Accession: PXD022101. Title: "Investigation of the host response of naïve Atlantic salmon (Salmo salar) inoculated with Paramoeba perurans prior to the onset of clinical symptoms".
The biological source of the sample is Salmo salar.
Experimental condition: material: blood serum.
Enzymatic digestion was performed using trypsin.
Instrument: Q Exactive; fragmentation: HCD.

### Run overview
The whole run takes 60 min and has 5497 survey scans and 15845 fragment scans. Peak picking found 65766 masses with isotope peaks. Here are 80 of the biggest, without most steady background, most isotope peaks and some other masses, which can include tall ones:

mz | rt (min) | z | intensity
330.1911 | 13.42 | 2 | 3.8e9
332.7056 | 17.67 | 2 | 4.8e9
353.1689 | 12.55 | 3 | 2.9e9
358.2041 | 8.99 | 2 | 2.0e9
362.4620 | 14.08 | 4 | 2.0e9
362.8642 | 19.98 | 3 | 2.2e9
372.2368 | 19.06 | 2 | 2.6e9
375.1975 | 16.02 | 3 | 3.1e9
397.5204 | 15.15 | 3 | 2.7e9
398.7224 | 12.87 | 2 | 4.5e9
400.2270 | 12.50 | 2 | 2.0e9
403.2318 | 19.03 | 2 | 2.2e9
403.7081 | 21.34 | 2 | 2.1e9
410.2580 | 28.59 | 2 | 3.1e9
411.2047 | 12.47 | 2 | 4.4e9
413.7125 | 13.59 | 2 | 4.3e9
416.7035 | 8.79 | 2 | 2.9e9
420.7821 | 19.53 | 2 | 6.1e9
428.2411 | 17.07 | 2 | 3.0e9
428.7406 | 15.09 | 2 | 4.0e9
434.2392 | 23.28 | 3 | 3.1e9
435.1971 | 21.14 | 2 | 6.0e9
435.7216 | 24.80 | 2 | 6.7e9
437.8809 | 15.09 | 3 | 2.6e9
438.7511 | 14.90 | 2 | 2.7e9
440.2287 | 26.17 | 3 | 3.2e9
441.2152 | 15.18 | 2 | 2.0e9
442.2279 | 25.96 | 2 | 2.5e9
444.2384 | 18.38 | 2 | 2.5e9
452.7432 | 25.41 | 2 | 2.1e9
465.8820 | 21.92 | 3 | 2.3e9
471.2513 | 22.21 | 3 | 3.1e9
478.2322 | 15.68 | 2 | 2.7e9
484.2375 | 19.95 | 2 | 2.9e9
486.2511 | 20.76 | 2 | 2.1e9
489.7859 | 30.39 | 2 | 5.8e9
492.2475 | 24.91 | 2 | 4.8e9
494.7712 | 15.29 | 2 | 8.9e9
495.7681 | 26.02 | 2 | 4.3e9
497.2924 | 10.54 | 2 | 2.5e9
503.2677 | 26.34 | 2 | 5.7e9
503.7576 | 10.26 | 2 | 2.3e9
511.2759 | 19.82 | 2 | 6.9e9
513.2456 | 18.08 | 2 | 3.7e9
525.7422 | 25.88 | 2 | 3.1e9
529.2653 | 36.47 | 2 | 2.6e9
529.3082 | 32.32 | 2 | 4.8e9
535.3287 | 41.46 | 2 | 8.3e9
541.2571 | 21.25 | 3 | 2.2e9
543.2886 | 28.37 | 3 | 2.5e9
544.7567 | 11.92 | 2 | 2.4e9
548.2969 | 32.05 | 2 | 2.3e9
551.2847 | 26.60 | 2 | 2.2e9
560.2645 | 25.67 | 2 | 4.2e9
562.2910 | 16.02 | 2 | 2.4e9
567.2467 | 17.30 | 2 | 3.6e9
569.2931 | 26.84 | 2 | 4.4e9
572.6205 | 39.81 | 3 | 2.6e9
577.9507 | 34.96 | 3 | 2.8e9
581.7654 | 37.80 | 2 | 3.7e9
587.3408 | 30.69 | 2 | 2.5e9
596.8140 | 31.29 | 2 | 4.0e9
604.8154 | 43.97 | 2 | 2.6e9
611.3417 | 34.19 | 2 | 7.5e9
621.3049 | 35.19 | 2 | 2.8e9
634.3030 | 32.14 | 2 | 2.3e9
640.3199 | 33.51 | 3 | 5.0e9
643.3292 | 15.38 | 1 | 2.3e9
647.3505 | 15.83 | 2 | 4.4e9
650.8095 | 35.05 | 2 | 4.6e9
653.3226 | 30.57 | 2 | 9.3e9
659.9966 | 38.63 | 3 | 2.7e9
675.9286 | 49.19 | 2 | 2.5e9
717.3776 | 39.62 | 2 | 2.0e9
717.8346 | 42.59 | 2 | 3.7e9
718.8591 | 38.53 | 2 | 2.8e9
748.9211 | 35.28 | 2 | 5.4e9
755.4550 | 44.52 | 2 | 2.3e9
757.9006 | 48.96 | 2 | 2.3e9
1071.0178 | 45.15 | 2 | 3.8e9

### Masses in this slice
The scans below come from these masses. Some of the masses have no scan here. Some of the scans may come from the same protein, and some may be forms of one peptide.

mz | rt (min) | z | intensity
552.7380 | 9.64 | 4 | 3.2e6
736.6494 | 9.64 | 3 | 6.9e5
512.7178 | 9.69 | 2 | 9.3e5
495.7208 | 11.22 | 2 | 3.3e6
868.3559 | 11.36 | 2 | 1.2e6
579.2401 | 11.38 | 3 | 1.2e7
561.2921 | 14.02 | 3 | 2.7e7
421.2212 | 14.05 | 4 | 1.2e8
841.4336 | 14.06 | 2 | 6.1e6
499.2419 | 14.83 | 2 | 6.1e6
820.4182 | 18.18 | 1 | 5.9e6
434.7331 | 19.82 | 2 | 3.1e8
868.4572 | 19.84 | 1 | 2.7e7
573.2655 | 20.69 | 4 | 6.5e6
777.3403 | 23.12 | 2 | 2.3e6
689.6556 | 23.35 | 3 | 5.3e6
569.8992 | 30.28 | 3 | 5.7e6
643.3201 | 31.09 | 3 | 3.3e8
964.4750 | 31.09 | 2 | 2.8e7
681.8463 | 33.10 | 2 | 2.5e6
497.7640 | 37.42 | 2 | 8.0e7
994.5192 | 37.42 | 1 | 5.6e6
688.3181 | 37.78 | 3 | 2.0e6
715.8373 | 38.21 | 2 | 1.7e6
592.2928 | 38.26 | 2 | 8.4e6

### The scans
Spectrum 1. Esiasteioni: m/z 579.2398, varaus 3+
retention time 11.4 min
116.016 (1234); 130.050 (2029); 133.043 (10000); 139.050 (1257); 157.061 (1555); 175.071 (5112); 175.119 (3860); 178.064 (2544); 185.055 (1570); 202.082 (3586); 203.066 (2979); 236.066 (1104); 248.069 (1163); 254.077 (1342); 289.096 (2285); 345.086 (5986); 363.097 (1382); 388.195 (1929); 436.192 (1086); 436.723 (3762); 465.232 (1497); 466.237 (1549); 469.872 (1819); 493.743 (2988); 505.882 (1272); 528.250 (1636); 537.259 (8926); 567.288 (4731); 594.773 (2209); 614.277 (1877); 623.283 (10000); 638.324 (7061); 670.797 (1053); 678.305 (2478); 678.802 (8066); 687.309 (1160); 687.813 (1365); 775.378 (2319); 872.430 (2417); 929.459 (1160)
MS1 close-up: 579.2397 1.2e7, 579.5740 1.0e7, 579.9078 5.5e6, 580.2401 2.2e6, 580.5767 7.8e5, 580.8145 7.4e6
Fragment ions:
ion	m/z
y1+	175.12
y3+	466.24
y4+	567.29
y5+	638.32
y6+	775.38
y6++	388.20
y7+	872.43
y7++	436.72
y8+	929.46
y8++	465.23
y9++	493.74
y10++	537.26
y11++	594.77
y12++	623.28
y13++	687.31
b2+	203.07
b3+	363.10
y10-H2O++	528.25
y12-H2O++	614.28
y13-H2O++	678.31
y13-NH3++	678.80
b2-H2O+	185.06
b3-H2O+	345.09
a2+	175.07
internal SGG	202.08
internal SC(+57.02)	248.07
internal C(+57.02)Q	289.10
Imm-C(cam)	133.04
y13++ M+1	687.81
ID: DSC(+57.02)QGDSGGPHATQYR (0.99)

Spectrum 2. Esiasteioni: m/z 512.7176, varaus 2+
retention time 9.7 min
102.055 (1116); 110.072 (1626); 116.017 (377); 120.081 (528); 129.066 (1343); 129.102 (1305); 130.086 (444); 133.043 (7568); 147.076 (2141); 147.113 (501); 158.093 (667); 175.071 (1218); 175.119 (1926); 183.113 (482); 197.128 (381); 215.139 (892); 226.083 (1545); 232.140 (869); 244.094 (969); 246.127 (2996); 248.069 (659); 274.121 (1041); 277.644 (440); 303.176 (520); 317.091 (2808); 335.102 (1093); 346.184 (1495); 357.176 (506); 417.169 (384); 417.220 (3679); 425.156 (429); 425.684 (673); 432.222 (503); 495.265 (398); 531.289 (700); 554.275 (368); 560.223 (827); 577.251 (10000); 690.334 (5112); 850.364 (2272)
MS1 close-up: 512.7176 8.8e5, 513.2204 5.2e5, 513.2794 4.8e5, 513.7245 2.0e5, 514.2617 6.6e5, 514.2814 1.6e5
Fragment ions:
ion	m/z
y1+	175.12
y2+	232.14
y6+	690.33
y7+	850.36
y7++	425.68
b2+	175.07
b3+	335.10
y1-NH3+	158.09
y7-NH3++	417.17
b3-H2O+	317.09
a2+	147.08
Imm-H	110.07
Imm-C(cam)	133.04
ID: SSC(+57.02)HTGYGR (0.55)

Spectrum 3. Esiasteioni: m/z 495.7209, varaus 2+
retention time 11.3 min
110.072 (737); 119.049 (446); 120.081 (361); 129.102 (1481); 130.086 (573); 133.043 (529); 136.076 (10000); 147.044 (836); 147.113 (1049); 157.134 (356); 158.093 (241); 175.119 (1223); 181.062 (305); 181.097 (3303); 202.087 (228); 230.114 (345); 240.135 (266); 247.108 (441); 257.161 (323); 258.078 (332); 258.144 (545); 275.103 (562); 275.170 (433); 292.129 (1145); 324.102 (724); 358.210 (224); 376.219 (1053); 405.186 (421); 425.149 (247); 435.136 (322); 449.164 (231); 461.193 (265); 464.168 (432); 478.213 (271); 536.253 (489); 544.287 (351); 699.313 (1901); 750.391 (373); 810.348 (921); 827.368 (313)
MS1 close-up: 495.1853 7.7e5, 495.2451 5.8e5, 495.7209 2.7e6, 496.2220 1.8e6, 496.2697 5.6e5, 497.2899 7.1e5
Fragment ions:
ion	m/z
y1+	147.11
y2+	275.17
y3+	376.22
y4+	536.25
y5+	699.31
y6+	827.37
b2+	292.13
y1-H2O+	129.10
y1-NH3+	130.09
y2-H2O+	257.16
y2-NH3+	258.14
y3-H2O+	358.21
y6-NH3+	810.35
y6-H2O++	405.19
b2-NH3+	275.10
internal TQ	230.11
internal YC(+57.02)	324.10
internal YC(+57.02)T	425.15
Imm-C(cam)	133.04
Imm-Y	136.08
ID: YQYC(+57.02)TQK (0.99)

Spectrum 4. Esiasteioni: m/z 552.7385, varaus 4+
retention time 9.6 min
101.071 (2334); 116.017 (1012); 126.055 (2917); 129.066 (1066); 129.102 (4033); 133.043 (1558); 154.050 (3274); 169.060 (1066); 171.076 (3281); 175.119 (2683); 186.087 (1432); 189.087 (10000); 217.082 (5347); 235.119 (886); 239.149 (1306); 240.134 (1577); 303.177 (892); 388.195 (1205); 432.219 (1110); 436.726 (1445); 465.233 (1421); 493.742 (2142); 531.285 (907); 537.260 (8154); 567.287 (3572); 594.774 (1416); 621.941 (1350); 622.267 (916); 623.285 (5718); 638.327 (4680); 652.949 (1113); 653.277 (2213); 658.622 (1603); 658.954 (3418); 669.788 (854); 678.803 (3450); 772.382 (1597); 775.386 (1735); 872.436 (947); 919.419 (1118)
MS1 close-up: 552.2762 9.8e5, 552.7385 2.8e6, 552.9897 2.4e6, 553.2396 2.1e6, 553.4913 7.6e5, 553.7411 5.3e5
Compared with scan 1, the neutral mass is about 472.23 Da heavier. The peaks in common include that scan's y6++, y7+, y7++, y8++, y9++, y10++, y11++ and y12++.
Fragment ions:
ion	m/z
y1+	175.12
y4+	567.29
y5+	638.33
y6+	775.39
y6++	388.20
y7+	872.44
y7++	436.73
y8++	465.23
y9++	493.74
y10++	537.26
y11++	594.77
y12++	623.29
y17+++	621.94
b2+	217.08
y13-NH3++	678.80
a2+	189.09
internal QG	186.09
internal PH	235.12
Imm-Q	101.07
Imm-C(cam)	133.04
ID: SEQKDSC(+57.02)QGDSGGPHATQYR (0.99)

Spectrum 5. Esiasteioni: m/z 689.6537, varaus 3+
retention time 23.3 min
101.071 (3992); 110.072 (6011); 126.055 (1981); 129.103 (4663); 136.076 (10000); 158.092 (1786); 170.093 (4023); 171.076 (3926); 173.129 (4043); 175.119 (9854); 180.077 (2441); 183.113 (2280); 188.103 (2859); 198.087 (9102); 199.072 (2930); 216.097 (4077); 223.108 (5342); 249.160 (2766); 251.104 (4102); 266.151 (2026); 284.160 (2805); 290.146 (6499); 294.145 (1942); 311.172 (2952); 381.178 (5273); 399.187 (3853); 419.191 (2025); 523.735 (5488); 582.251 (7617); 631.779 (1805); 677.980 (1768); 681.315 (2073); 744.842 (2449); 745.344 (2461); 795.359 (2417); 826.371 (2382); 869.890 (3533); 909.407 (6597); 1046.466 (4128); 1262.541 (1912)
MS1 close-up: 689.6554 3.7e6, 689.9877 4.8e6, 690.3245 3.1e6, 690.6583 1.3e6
Fragment ions:
ion	m/z
y1+	175.12
y2+	290.15
y3+	419.19
y4+	582.25
y5+	681.32
y6+	795.36
y7+	909.41
y8+	1046.47
y8++	523.74
y12++	744.84
y13++	826.37
y14++	869.89
b2+	216.10
y1-NH3+	158.09
b2-H2O+	198.09
b2-NH3+	199.07
b3-H2O+	311.17
b4-NH3+	399.19
a1+	101.07
a2+	188.10
internal SY-CO	223.11
internal SY	251.10
Imm-H	110.07
Imm-Y	136.08
y12++ M+1	745.34
ID: QSISYINSQHNNVYEDR (0.99)

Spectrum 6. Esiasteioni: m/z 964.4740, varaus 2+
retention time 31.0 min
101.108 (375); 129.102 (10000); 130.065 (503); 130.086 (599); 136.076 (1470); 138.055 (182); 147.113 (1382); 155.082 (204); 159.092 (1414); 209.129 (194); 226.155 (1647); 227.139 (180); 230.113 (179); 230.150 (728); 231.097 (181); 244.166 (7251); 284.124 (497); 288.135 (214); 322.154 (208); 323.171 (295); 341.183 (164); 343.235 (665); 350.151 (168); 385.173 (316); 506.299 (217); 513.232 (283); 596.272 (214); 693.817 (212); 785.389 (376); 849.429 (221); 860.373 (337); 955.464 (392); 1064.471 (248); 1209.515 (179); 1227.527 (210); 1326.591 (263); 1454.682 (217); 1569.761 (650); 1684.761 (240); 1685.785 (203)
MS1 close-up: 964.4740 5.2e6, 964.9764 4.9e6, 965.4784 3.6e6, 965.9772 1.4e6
Fragment ions:
ion	m/z
y1+	147.11
y2+	244.17
y3+	343.24
y4+	506.30
y13+	1569.76
y13++	785.39
y14++	849.43
b2+	231.10
y1-H2O+	129.10
y1-NH3+	130.09
y2-H2O+	226.16
y2-NH3+	227.14
y12-H2O+	1454.68
b3-H2O+	341.18
p-H2O++	955.46
internal PG	155.08
internal TQ	230.11
internal TK	230.15
internal PGE	284.12
internal TW	288.14
internal WY-CO	322.15
internal WY	350.15
internal PGET	385.17
internal PGETQ	513.23
Imm-K	101.11
Imm-Y	136.08
Imm-W	159.09
ID: ETKPGETQTYTWYVPK (0.90)

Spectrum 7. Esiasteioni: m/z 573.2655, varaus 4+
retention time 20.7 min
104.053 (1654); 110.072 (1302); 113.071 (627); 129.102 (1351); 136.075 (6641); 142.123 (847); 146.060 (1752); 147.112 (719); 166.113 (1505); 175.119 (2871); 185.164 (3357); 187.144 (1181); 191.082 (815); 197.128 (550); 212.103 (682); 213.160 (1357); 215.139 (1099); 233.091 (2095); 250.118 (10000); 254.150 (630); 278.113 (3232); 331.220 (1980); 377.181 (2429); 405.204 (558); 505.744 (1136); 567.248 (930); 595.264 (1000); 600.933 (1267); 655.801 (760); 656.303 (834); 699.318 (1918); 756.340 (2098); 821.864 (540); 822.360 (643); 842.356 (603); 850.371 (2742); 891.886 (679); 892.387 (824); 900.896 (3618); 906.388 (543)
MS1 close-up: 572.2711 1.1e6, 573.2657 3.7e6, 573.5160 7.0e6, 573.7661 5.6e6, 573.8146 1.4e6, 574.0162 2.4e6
Fragment ions:
ion	m/z
y1+	175.12
y2+	331.22
y2++	166.11
y6++	405.20
y8++	505.74
y10++	655.80
y11++	699.32
y12++	756.34
y13++	821.86
y14++	850.37
y14+++	567.25
y15++	900.90
y15+++	600.93
b2+	278.11
b3+	377.18
y15-H2O++	891.89
y15-NH3++	892.39
a2+	250.12
internal VL-CO	185.16
internal LT-CO	187.14
internal LT-H2O	197.13
internal NP	212.10
internal VL	213.16
internal LT	215.14
Imm-M	104.05
Imm-H	110.07
Imm-Y	136.08
y10++ M+1	656.30
y13++ M+1	822.36
ID: NYVLTGMNSYHSNPHEDRR (0.99)

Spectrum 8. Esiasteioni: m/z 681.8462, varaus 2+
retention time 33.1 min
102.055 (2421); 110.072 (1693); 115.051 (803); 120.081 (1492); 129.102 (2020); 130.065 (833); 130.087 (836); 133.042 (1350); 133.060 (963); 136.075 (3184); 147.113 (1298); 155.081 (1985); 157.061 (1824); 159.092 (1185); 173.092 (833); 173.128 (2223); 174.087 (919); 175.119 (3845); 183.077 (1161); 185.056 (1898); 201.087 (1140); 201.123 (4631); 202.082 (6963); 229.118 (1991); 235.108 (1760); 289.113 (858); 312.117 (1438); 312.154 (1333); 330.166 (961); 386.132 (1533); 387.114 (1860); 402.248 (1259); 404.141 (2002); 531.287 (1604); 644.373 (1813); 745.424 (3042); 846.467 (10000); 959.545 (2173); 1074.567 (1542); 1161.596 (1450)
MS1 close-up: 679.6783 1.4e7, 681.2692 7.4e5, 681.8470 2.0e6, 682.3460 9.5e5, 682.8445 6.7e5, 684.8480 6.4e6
Fragment ions:
ion	m/z
y1+	175.12
y3+	402.25
y4+	531.29
y5+	644.37
y6+	745.42
y7+	846.47
y8+	959.55
y9+	1074.57
y10+	1161.60
b2+	202.08
b3+	289.11
b4+	404.14
b2-NH3+	185.06
b4-H2O+	386.13
b4-NH3+	387.11
a2+	174.09
internal DI-CO	201.12
internal DI	229.12
internal DIT-H2O	312.15
internal DIT	330.17
Imm-E	102.06
ID: SNSDITTLENLR (0.99)

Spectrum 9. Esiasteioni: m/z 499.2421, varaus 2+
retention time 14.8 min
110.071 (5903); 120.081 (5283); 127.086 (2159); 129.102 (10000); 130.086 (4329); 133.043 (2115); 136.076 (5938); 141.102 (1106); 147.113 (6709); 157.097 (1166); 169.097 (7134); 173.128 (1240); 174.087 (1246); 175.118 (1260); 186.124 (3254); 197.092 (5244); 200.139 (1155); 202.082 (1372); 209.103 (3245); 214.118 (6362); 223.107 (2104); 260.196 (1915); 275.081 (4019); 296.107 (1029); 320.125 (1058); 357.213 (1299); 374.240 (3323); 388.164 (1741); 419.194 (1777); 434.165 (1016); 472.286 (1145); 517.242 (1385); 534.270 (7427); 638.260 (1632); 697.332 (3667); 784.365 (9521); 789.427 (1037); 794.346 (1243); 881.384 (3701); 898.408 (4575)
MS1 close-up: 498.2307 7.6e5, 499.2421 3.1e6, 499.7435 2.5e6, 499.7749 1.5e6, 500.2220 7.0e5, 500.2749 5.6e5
Fragment ions:
ion	m/z
y1+	147.11
y2+	260.20
y3+	374.24
y4+	534.27
y5+	697.33
y6+	784.37
y7+	898.41
b2+	214.12
y1-H2O+	129.10
y1-NH3+	130.09
y3-NH3+	357.21
y4-NH3+	517.24
y7-NH3+	881.38
b2-NH3+	197.09
a2+	186.12
internal NS-CO	174.09
internal NS	202.08
internal C(+57.02)N	275.08
internal C(+57.02)NL	388.16
Imm-C(cam)	133.04
Imm-Y	136.08
ID: VNSYC(+57.02)NLK (0.99)

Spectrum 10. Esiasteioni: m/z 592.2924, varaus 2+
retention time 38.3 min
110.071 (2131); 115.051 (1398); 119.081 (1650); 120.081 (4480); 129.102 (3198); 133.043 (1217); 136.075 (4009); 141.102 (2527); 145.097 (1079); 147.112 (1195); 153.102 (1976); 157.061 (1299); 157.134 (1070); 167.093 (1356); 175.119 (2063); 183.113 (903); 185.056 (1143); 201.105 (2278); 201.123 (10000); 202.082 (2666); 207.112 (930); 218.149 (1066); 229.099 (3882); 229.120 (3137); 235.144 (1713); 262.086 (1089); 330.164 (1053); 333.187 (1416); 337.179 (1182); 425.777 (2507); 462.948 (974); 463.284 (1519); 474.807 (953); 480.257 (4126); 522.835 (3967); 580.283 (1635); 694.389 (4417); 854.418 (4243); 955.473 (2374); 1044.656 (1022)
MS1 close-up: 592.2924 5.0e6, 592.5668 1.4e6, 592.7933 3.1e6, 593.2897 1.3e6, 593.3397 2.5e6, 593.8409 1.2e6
Fragment ions:
ion	m/z
y1+	175.12
y3+	333.19
y4+	480.26
y6+	694.39
y7+	854.42
y8+	955.47
b2+	229.12
b3+	330.16
a2+	201.12
internal TC(+57.02)	262.09
Imm-F	120.08
Imm-C(cam)	133.04
ID: DLTC(+57.02)TLFTGR (0.99)

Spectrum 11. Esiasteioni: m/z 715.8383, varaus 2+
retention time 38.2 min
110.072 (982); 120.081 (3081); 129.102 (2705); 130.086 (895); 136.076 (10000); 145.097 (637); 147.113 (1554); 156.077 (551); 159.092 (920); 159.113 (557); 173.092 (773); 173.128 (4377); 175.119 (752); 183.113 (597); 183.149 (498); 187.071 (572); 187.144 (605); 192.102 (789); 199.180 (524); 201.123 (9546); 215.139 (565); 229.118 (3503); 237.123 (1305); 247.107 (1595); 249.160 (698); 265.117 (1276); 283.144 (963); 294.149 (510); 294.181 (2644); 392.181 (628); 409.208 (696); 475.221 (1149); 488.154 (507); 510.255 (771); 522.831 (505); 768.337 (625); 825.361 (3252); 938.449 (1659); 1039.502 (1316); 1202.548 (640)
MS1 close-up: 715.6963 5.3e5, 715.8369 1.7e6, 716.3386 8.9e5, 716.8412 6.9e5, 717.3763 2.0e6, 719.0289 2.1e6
Fragment ions:
ion	m/z
y1+	147.11
y2+	294.18
y3+	409.21
y4+	510.26
y6+	768.34
y7+	825.36
y8+	938.45
y9+	1039.50
y10+	1202.55
b2+	229.12
b3+	392.18
y1-H2O+	129.10
y1-NH3+	130.09
b4-H2O+	475.22
a2+	201.12
internal GE	187.07
internal TL-CO	187.14
internal TL	215.14
internal YT-CO	237.12
internal YT-H2O	247.11
internal YT	265.12
Imm-F	120.08
Imm-Y	136.08
ID: DIYTLGEETDFK (0.99)

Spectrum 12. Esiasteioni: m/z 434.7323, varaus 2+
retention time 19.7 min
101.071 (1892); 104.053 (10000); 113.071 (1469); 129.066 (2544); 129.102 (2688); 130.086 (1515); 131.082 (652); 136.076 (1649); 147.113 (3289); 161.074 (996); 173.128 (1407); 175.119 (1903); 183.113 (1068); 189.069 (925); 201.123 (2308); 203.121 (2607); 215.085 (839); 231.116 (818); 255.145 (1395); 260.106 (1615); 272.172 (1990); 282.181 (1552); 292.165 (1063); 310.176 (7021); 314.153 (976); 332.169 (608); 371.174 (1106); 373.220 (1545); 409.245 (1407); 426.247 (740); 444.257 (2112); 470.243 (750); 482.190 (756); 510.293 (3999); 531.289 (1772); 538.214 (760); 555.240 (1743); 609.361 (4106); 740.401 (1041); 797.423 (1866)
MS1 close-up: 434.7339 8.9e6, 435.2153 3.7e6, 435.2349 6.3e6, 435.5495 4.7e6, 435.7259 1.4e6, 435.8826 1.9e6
Fragment ions:
ion	m/z
y1+	147.11
y2+	310.18
y3+	409.25
y4+	510.29
y5+	609.36
y6+	740.40
y7+	797.42
b2+	129.07
b3+	260.11
y1-H2O+	129.10
y1-NH3+	130.09
y2-H2O+	292.17
a2+	101.07
internal GM-CO	161.07
internal VT-CO	173.13
internal VT-H2O	183.11
internal GM	189.07
internal VT	201.12
internal MV-CO	203.12
internal MV	231.12
Imm-M	104.05
Imm-Y	136.08
ID: AGMVTVYK (0.99)

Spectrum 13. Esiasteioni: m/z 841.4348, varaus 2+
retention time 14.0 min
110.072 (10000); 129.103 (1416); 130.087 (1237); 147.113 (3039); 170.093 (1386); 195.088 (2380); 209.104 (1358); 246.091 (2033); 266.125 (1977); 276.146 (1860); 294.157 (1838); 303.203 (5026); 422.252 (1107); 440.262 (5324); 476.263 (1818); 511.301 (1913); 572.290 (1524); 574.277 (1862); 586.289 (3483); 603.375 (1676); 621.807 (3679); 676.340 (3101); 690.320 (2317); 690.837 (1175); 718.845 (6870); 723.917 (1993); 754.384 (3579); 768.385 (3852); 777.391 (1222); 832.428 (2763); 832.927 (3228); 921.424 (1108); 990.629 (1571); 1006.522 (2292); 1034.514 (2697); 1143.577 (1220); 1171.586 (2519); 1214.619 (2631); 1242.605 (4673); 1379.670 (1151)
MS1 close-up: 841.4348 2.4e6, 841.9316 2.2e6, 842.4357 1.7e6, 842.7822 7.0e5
Fragment ions:
ion	m/z
y1+	147.11
y3+	303.20
y4+	440.26
y5+	511.30
b2+	246.09
b5+	574.28
b8+	921.42
b9+	1034.51
b10++	586.29
b11+	1242.61
b11++	621.81
b12+	1379.67
b13++	718.85
b14++	768.39
y1-H2O+	129.10
y1-NH3+	130.09
y4-H2O+	422.25
a9+	1006.52
a11+	1214.62
p-H2O++	832.43
p-NH3++	832.93
internal HG	195.09
internal HA	209.10
internal AHG	266.13
internal HGV	294.16
Imm-H	110.07
ID: NMATRPYSIHAHGVK (0.99)

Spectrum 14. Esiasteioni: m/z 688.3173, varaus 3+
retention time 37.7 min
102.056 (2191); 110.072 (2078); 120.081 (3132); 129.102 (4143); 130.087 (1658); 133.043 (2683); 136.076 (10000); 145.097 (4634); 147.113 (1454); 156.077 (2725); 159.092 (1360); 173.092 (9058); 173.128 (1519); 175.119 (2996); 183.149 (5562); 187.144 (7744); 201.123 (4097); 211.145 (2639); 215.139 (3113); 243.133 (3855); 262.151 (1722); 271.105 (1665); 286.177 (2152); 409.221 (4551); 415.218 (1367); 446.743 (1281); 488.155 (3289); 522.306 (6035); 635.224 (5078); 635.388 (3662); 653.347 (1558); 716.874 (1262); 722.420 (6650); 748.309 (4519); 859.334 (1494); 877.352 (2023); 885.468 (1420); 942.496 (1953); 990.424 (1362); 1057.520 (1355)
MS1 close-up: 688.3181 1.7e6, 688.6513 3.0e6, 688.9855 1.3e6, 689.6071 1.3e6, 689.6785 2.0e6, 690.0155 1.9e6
Fragment ions:
ion	m/z
y1+	175.12
y2+	262.15
y3+	409.22
y4+	522.31
y5+	635.39
y6+	722.42
y8+	942.50
y9+	1057.52
b2+	215.14
a2+	187.14
internal SL-CO	173.13
internal SL	201.12
Imm-E	102.06
Imm-F	120.08
Imm-C(cam)	133.04
Imm-Y	136.08
ID: TLKDDGSC(+57.02)EDGYSLIFSR (0.99)

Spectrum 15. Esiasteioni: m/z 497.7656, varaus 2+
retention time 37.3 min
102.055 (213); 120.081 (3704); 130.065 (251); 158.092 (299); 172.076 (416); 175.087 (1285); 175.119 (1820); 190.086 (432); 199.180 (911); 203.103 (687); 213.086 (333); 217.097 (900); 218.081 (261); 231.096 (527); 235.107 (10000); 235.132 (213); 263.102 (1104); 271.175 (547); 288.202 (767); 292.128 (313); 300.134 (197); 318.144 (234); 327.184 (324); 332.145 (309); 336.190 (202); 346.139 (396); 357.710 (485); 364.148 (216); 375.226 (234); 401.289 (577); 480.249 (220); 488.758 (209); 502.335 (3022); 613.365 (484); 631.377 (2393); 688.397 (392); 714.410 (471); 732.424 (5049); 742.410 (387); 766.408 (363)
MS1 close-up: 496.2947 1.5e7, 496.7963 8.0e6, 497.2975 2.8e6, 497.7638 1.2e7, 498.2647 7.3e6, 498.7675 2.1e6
Fragment ions:
ion	m/z
y1+	175.12
y2+	288.20
y3+	401.29
y4+	502.34
y5+	631.38
y6+	732.42
b2+	263.10
b3+	364.15
y1-NH3+	158.09
y2-NH3+	271.18
y5-H2O+	613.37
y6-H2O+	714.41
y6-H2O++	357.71
b3-H2O+	346.14
a2+	235.11
p-H2O++	488.76
internal TE-CO	203.10
internal TE-H2O	213.09
internal TE	231.10
internal TET	332.15
Imm-E	102.06
Imm-F	120.08
ID: DFTETLLR (0.99)

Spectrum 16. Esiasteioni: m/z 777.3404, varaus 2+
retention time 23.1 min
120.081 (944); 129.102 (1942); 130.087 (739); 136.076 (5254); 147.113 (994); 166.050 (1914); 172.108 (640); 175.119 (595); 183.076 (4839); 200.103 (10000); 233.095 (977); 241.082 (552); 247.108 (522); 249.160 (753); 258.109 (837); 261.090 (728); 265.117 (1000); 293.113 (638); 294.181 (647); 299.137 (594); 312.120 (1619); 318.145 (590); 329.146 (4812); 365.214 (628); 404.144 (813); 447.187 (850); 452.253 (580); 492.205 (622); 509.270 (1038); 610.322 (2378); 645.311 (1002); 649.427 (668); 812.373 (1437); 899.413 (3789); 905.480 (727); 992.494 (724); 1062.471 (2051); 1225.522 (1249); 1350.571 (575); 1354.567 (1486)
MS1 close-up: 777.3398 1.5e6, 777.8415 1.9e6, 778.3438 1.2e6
Fragment ions:
ion	m/z
y1+	147.11
y2+	294.18
y3+	365.21
y4+	452.25
y5+	509.27
y6+	610.32
y8+	812.37
y9+	899.41
y10+	1062.47
y11+	1225.52
y12+	1354.57
b2+	200.10
b3+	329.15
b4+	492.21
y1-H2O+	129.10
y1-NH3+	130.09
b2-NH3+	183.08
b3-NH3+	312.12
a2+	172.11
internal QE	258.11
internal EY-CO	265.12
internal EY	293.11
Imm-F	120.08
Imm-Y	136.08
ID: AQEYYSSDTGSAFK (0.99)

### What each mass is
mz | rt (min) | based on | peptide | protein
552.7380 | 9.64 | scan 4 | SEQKDSC(+57.02)QGDSGGPHATQYR | f9b
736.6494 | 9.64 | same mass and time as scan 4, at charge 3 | SEQKDSC(+57.02)QGDSGGPHATQYR | f9b
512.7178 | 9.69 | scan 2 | SSC(+57.02)HTGYGR (uncertain) | meltf, if the peptide is right
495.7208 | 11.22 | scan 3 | YQYC(+57.02)TQK | Hemagglutinin/amebocyte aggregation factor (A0ABM3DAF0)
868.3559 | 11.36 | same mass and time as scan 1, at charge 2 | DSC(+57.02)QGDSGGPHATQYR | f9b
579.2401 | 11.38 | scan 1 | DSC(+57.02)QGDSGGPHATQYR | f9b
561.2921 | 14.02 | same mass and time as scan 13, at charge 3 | NMATRPYSIHAHGVK | ferroxidase (A0A1S3KL83)
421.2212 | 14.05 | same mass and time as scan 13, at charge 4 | NMATRPYSIHAHGVK | ferroxidase (A0A1S3KL83)
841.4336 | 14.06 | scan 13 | NMATRPYSIHAHGVK | ferroxidase (A0A1S3KL83)
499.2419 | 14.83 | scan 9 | VNSYC(+57.02)NLK | Hemagglutinin/amebocyte aggregation factor (A0ABM3DAF0)
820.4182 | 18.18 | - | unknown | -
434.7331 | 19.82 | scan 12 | AGMVTVYK | ferroxidase (A0A1S3KL83)
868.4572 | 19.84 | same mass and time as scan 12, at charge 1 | AGMVTVYK | ferroxidase (A0A1S3KL83)
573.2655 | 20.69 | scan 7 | NYVLTGMNSYHSNPHEDRR | Hemagglutinin/amebocyte aggregation factor (A0ABM3DAF0)
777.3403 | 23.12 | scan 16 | AQEYYSSDTGSAFK | meltf
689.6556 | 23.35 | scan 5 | QSISYINSQHNNVYEDR | Hemagglutinin/amebocyte aggregation factor (A0ABM3DAF0)
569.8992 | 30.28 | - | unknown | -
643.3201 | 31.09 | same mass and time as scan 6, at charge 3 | ETKPGETQTYTWYVPK | ferroxidase (A0A1S3KL83)
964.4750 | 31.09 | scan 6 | ETKPGETQTYTWYVPK | ferroxidase (A0A1S3KL83)
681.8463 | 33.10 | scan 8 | SNSDITTLENLR | meltf
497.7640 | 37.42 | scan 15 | DFTETLLR | f9b
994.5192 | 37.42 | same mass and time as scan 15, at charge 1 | DFTETLLR | f9b
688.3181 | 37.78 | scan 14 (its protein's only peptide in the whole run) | TLKDDGSC(+57.02)EDGYSLIFSR | Purpurin (A0A1S3NNP9) (rests on one peptide)
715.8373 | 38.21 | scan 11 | DIYTLGEETDFK | meltf
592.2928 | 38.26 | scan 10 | DLTC(+57.02)TLFTGR | Cysteine-rich motor neuron 1 protein (A0A1S3T5U8)

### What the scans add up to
- Scans 1, 4 and 15: 3 peptides of Coagulation factor IX (f9b, A0A1S3RIB5). These scans cover residues 393-400 and 455-474 of its 525 residues.
- Scans 3, 5, 7 and 9: 4 peptides of Hemagglutinin/amebocyte aggregation factor (LOC106599956, A0ABM3DAF0). These scans cover residues 58-74, 110-128, 136-143 and 185-191 of its 194 residues.
- Scans 6, 12 and 13: 3 peptides of ferroxidase (cp, A0A1S3KL83). These scans cover residues 880-894, 902-917 and 1104-1111 of its 1122 residues.
- Scans 8, 11 and 16: 3 peptides of Serotransferrin (meltf, A0A1S3KL73). These scans cover residues 79-90, 451-462 and 635-648 of its 718 residues. Scan 2 may belong here too.